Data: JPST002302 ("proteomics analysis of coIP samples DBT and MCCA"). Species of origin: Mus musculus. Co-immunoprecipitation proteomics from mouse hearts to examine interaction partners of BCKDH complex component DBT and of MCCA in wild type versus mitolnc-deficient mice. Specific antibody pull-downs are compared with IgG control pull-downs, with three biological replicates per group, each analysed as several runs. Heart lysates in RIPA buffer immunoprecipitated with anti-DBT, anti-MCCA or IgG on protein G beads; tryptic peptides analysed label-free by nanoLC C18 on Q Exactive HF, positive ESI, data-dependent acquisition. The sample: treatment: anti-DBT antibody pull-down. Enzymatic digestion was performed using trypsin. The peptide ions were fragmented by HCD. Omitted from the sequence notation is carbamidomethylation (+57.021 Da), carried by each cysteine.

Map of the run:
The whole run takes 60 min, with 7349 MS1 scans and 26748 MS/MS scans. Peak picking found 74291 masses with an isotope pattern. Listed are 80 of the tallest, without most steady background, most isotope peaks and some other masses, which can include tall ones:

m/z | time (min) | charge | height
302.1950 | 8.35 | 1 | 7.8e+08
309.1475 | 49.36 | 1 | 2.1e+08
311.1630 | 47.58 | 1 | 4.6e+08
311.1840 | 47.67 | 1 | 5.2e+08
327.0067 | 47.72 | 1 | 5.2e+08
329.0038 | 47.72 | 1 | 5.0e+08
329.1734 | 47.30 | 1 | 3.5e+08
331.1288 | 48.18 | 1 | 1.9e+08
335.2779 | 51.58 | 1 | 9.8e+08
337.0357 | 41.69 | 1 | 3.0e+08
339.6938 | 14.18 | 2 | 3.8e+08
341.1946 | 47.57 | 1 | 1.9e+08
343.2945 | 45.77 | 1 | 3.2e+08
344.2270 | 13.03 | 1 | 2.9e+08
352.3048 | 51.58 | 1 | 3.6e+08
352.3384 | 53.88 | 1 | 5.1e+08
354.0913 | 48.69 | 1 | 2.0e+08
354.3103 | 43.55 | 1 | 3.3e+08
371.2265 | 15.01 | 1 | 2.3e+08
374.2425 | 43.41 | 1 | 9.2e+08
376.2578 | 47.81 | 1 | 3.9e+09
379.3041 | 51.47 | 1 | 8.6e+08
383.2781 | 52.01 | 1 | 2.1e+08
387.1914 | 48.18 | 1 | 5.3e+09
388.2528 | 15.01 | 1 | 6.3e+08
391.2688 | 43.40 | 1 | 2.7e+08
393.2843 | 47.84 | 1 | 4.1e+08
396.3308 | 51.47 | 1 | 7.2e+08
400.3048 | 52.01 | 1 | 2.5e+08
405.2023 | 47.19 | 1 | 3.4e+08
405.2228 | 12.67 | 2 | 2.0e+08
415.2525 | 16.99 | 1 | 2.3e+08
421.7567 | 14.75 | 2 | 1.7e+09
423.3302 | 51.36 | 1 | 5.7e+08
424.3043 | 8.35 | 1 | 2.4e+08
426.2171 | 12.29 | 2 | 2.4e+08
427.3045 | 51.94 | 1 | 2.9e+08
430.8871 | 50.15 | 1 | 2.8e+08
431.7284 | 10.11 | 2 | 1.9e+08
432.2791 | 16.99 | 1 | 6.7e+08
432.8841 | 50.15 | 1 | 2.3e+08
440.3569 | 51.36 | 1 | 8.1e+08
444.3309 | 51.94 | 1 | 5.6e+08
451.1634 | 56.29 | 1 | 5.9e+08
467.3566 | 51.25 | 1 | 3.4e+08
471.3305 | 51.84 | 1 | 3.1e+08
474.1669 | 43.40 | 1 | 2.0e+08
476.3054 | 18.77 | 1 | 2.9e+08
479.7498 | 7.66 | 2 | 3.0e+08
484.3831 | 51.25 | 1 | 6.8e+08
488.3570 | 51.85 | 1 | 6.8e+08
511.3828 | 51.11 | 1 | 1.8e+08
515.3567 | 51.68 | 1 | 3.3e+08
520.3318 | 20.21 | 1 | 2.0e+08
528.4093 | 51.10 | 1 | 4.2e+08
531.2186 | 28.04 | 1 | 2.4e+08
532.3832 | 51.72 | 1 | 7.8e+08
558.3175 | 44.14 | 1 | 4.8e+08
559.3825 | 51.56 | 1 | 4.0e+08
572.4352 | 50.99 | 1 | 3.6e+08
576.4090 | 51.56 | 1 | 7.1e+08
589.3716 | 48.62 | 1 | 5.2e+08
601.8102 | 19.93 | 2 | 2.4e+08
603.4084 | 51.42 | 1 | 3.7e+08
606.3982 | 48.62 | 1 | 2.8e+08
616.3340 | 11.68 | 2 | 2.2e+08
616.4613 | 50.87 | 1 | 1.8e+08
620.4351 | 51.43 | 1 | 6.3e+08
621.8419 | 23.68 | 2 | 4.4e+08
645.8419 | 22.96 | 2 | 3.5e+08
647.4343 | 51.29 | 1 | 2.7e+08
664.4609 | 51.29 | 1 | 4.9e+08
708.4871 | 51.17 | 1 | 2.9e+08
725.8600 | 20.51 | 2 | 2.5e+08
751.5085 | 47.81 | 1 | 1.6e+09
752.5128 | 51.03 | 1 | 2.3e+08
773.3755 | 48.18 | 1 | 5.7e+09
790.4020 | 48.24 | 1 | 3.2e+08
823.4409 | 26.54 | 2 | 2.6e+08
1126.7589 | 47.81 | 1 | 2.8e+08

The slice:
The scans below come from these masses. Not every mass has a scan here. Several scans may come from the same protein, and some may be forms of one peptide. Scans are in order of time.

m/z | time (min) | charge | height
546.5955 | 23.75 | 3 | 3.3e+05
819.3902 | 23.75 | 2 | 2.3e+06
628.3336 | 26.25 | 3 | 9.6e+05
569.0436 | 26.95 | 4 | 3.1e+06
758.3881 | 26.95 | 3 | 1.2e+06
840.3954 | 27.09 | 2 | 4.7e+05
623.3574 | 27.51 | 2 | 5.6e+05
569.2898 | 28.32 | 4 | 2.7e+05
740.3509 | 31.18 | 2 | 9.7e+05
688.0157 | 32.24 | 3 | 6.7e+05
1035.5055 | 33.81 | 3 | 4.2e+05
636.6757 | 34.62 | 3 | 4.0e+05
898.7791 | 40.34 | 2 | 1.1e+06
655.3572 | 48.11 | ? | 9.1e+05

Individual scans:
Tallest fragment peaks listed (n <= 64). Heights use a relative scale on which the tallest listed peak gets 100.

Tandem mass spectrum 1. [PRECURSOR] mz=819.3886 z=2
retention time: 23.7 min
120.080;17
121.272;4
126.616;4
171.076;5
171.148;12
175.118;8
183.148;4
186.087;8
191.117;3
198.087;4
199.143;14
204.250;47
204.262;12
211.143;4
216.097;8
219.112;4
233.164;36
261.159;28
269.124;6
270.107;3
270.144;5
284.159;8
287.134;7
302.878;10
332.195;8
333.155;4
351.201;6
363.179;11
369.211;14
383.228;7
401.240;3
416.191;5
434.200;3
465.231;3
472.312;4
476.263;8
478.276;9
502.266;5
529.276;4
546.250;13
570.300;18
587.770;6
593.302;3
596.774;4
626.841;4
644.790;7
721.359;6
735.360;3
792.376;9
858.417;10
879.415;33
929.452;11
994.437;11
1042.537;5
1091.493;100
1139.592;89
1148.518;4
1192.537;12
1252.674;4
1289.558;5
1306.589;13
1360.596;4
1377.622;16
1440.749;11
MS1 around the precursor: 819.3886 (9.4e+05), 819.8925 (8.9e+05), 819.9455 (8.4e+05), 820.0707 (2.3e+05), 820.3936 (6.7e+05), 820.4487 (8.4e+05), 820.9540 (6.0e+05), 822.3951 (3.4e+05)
Fragment matches: 175.118 is y1, 363.179 is y3, 476.263 is y4, 735.360 is y6, 792.376 is y7, 879.415 is y8, 994.437 is y9, 1091.493 is y10, 546.250 is y10²⁺, 1192.537 is y11, 596.774 is y11²⁺, 1306.589 is y12, 1377.622 is y13, 261.159 is b2, 332.195 is b3, 587.770 is y11-H2O²⁺, 1289.558 is y12-NH3, 644.790 is y12-H2O²⁺, 1360.596 is y13-NH3, 529.276 is b5-H2O, 233.164 is a2, 186.087 is internal AN, 191.117 is internal FA-CO, 198.087 is internal NT-H2O, 216.097 is internal NT, 219.112 is internal FA, 269.124 is internal ANT-H2O, 287.134 is internal ANT, 333.155 is internal FAN, 434.200 is internal FANT, 120.080 is imm(F)
Suggested sequence: IFANTPDSGCVLGMR, very strong

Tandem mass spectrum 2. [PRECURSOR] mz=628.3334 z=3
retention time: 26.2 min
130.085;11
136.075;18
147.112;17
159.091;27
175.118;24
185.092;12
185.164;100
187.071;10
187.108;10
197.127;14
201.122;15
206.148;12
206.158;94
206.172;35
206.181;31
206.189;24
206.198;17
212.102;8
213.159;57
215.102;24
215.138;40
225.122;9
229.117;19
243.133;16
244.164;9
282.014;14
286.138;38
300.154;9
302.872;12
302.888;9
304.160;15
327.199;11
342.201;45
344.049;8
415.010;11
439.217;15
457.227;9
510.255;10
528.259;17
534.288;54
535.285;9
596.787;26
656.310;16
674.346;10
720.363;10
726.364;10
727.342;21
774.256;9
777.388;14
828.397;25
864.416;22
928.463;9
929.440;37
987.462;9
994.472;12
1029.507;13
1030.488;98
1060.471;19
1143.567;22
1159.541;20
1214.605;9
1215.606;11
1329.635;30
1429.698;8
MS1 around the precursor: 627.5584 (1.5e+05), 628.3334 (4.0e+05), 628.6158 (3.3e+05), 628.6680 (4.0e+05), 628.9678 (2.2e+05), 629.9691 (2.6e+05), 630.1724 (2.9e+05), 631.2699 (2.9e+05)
Fragment matches: 175.118 is y1, 304.160 is y2, 656.310 is y5, 727.342 is y6, 828.397 is y7, 929.440 is y8, 1030.488 is y9, 1143.567 is y10, 1214.605 is y11, 1329.635 is y12, 213.159 is b2, 342.201 is b3, 185.164 is a2, 286.138 is internal VDA, 300.154 is internal DAI, 457.227 is internal EIVD, 1215.606 is y11 iso1
Suggested sequence: IVEIVDAITTTAQSHQ[Deamidated]R, very strong

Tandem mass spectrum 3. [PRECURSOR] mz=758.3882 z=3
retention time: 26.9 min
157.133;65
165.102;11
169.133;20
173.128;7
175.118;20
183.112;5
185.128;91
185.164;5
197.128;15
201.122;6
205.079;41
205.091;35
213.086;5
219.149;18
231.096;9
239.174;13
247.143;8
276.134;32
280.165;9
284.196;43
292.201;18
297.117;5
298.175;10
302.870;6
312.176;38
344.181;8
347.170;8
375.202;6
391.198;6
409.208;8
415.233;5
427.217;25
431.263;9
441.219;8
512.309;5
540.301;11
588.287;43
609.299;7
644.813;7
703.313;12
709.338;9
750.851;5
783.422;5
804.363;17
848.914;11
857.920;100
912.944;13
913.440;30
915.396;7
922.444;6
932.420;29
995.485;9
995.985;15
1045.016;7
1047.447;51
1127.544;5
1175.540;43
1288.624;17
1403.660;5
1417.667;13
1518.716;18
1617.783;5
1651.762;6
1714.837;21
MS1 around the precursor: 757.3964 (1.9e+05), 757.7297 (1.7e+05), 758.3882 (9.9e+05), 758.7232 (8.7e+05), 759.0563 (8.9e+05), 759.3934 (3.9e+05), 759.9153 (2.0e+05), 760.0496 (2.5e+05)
Fragment matches: 175.118 is y1, 312.176 is y2, 441.219 is y3, 588.287 is y4, 703.313 is y5, 804.363 is y6, 932.420 is y7, 1047.447 is y8, 1175.540 is y9, 1288.624 is y10, 644.813 is y10²⁺, 1417.667 is y11, 709.338 is y11²⁺, 1518.716 is y12, 1617.783 is y13, 1714.837 is y14, 857.920 is y14²⁺, 995.485 is y16²⁺, 1045.016 is y17²⁺, 185.128 is b2, 284.196 is b3, 431.263 is b4, 915.396 is y7-NH3, 750.851 is y12-H2O²⁺, 848.914 is y14-H2O²⁺, 912.944 is y15-H2O²⁺, 913.440 is y15-NH3²⁺, 157.133 is a2, 169.133 is internal PV-CO, 173.128 is internal VT-CO, 183.112 is internal VT-H2O, 197.128 is internal PV, 201.122 is internal VT, 213.086 is internal TE-H2O, 219.149 is internal VF-CO, 231.096 is internal TE, 247.143 is internal VF, 276.134 is internal FQ, 280.165 is internal PVT-H2O, 298.175 is internal PVT, 344.181 is internal TEL, 375.202 is internal VFQ, 427.217 is internal PVTE, 540.301 is internal PVTEL, 995.985 is y16²⁺ iso1
Suggested sequence: ALVFQPVTELKDQTDFEHR, very strong

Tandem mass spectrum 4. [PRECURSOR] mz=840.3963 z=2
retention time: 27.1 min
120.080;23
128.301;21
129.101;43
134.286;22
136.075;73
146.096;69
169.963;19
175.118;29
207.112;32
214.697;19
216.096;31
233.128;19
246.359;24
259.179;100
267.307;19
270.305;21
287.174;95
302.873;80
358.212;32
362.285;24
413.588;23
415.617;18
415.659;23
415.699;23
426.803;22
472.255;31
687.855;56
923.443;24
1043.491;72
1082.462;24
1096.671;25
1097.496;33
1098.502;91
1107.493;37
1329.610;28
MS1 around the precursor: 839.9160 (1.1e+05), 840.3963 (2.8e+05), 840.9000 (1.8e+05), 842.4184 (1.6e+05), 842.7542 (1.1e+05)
Fragment matches: 175.118 is y1, 1107.493 is y10, 287.174 is b2, 358.212 is b3, 472.255 is b4, 1043.491 is y10-CH4SO, 259.179 is a2, 120.080 is imm(F)
Suggested sequence: [Delta:H(2)C(2)]-IFANTPDSGCVLGM[Oxidation]R, weak

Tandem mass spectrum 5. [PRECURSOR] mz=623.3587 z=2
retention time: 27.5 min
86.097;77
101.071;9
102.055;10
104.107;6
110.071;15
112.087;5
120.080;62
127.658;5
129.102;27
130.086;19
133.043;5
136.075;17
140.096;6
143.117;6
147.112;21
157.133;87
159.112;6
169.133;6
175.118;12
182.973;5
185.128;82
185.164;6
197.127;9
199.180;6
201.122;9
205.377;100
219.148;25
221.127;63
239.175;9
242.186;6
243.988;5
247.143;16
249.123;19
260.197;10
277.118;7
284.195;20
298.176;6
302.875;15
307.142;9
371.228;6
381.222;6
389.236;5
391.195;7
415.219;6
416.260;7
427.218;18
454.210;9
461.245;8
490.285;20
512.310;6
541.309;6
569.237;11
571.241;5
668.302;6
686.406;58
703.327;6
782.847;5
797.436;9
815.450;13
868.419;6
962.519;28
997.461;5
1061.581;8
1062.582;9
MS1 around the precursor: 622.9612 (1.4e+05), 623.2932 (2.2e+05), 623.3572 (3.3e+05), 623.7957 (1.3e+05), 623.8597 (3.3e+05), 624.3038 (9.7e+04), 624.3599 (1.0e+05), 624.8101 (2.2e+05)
Fragment matches: 147.112 is y1, 260.197 is y2, 389.236 is y3, 490.285 is y4, 686.406 is y6, 815.450 is y7, 962.519 is y8, 1061.581 is y9, 185.128 is b2, 284.195 is b3, 129.102 is y1-H2O, 130.086 is y1-NH3, 242.186 is y2-H2O, 371.228 is y3-H2O, 797.436 is y7-H2O, 157.133 is a2, 169.133 is internal PV-CO, 197.127 is internal PV, 201.122 is internal VT, 219.148 is internal VF-CO, 247.143 is internal VF, 249.123 is internal FQ[Deamidated]-CO, 277.118 is internal FQ[Deamidated], 298.176 is internal PVT, 427.218 is internal Q[Deamidated]PVT, 86.097 is imm(L/I), 102.055 is imm(E), 120.080 is imm(F), 1062.582 is y9 iso1
Suggested sequence: ALVFQ[Deamidated]PVTELK, very strong

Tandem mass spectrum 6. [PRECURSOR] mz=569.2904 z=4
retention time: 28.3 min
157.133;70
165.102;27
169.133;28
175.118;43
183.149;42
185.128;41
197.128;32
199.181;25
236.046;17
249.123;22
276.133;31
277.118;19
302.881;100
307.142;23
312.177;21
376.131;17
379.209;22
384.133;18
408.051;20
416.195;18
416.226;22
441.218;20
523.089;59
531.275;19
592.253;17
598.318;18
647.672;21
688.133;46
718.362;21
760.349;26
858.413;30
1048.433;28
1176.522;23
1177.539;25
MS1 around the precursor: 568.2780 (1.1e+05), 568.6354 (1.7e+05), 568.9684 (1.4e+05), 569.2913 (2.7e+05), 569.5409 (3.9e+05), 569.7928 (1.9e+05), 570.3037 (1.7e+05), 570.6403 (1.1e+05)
Relative to scan 3, this peptide measures about 0.99 Da heavier. Shared peaks include that scan's b2, y1, y2 and y3. Shifted by that mass, divided by the ion's charge: scan 3's y8 to 1048.433, y9 to 1176.522, y14²⁺ to 858.413.
Fragment matches: 175.118 is y1, 312.177 is y2, 441.218 is y3, 1048.433 is y8, 1176.522 is y9, 760.349 is y12²⁺, 858.413 is y14²⁺, 185.128 is b2, 157.133 is a2
Suggested sequence: ALVFQPVTELKDQ[Deamidated]TDFEHR, moderate

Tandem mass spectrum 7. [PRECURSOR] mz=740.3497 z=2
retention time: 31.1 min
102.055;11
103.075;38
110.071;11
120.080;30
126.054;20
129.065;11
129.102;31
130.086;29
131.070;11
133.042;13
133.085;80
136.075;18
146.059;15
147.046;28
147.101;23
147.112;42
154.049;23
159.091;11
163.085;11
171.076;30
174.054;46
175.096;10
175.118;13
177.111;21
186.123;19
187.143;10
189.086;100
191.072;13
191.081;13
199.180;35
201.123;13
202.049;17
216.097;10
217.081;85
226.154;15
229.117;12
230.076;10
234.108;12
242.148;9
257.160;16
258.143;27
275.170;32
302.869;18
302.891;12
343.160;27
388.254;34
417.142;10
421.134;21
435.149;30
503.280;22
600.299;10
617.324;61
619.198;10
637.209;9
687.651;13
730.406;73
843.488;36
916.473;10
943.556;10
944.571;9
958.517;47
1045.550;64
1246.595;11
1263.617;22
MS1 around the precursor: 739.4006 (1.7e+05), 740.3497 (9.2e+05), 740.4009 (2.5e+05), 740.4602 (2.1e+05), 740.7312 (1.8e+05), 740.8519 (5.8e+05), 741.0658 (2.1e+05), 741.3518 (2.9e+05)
Fragment matches: 147.112 is y1, 275.170 is y2, 388.254 is y3, 503.280 is y4, 617.324 is y5, 730.406 is y6, 843.488 is y7, 958.517 is y8, 1045.550 is y9, 1263.617 is y10, 217.081 is b2, 435.149 is b3, 637.209 is b5, 129.102 is y1-H2O, 130.086 is y1-NH3, 257.160 is y2-H2O, 258.143 is y2-NH3, 600.299 is y5-NH3, 1246.595 is y10-NH3, 417.142 is b3-H2O, 619.198 is b5-H2O, 189.086 is a2, 201.123 is internal DL-CO, 229.117 is internal DL, 230.076 is internal ND, 242.148 is internal LQ, 343.160 is internal LND, 421.134 is internal W[Dioxidation]SD, 102.055 is imm(E), 159.091 is imm(W)
Suggested sequence: SEW[Dioxidation]SDLLNDLQK, strong

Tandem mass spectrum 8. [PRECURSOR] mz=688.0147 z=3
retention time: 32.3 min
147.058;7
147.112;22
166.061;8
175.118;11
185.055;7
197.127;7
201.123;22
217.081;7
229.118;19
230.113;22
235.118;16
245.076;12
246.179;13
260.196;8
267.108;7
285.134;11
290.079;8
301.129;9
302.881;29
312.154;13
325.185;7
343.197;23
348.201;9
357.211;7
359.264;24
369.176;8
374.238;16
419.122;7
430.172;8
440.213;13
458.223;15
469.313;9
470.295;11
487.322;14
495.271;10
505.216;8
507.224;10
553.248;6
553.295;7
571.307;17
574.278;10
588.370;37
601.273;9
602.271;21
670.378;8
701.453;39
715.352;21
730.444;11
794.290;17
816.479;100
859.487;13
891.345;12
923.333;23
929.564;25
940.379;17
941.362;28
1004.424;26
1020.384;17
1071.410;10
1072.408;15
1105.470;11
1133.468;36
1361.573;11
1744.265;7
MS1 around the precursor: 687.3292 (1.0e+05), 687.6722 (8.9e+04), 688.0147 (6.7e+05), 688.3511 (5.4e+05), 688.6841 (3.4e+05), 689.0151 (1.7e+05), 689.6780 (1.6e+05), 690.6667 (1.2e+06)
Fragment matches: nothing assigned
Suggested sequence: unknown

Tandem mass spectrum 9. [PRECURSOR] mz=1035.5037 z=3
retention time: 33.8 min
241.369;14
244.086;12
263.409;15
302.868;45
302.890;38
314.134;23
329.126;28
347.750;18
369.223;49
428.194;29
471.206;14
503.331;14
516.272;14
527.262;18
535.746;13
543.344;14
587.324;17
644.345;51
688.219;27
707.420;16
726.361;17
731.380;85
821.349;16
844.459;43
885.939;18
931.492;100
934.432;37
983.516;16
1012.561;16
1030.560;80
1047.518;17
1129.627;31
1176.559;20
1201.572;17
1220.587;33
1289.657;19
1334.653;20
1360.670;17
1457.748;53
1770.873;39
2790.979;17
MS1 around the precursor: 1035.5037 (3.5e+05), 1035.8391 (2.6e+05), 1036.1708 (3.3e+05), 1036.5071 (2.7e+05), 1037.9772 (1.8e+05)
Fragment matches: 587.324 is y5, 644.345 is y6, 731.380 is y7, 844.459 is y8, 931.492 is y9, 1030.560 is y10, 1129.627 is y11, 1289.657 is y12, 1457.748 is y14, 1770.873 is y17, 885.939 is y17²⁺, 821.349 is b8, 934.432 is b9, 1047.518 is b10, 1176.559 is b11, 983.516 is b10-CH4SO, 314.134 is internal TPD, 329.126 is internal PAC, 428.194 is internal PACV, 527.262 is internal PACVV
Suggested sequence: M[Oxidation]GVEAVM[Oxidation]ALLEGTPDTPACVVSLSGNQAVR, strong

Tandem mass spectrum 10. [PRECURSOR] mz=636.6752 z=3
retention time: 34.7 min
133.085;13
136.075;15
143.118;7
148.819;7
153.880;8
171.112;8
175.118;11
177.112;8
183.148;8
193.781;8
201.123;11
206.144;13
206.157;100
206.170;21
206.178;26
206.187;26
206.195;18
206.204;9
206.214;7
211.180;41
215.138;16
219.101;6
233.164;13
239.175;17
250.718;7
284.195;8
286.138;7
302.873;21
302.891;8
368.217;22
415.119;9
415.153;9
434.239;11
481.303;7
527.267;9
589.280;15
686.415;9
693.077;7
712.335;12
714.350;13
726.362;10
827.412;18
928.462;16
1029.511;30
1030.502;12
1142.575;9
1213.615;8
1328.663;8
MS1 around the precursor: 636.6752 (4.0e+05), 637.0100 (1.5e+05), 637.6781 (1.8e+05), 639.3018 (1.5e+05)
Fragment matches: 175.118 is y1, 527.267 is y4, 726.362 is y6, 827.412 is y7, 928.462 is y8, 1029.511 is y9, 1142.575 is y10, 1213.615 is y11, 1328.663 is y12, 239.175 is b2, 368.217 is b3, 481.303 is b4, 211.180 is a2, 286.138 is internal VDA
Suggested sequence: [Delta:H(2)C(2)]-IVEIVDAITTTAQSHQR, strong

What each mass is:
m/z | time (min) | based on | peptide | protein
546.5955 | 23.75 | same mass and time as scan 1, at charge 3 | IFANTPDSGCVLGMR | Pfkm
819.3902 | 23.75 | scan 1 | IFANTPDSGCVLGMR | Pfkm
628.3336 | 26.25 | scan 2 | IVEIVDAITTTAQSHQ[Deamidated]R | Pfkm
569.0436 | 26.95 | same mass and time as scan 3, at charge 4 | ALVFQPVTELKDQTDFEHR | Pfkm
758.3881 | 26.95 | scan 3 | ALVFQPVTELKDQTDFEHR | Pfkm
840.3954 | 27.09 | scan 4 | [Delta:H(2)C(2)]-IFANTPDSGCVLGM[Oxidation]R (only a guess) | Pfkm, if the peptide is right
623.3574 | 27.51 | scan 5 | ALVFQ[Deamidated]PVTELK | Pfkm
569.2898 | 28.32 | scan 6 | ALVFQPVTELKDQ[Deamidated]TDFEHR (uncertain) | Pfkm, if the peptide is right
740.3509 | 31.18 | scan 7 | SEW[Dioxidation]SDLLNDLQK | Pfkm
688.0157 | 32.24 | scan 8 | unlabelled | -
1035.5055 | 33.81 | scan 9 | M[Oxidation]GVEAVM[Oxidation]ALLEGTPDTPACVVSLSGNQAVR | Pfkm
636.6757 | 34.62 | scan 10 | [Delta:H(2)C(2)]-IVEIVDAITTTAQSHQR | Pfkm
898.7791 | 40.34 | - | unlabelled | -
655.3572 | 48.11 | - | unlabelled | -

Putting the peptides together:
- Scans 1, 2, 3, 5, 7, 9 and 10: 6 peptides of ATP-dependent 6-phosphofructokinase, muscle type (Pfkm, P47857). These scans cover residues 130-141, 185-201, 316-345, 700-714 and 717-735 of its 780 residues. Scans 4 and 6 may belong here too.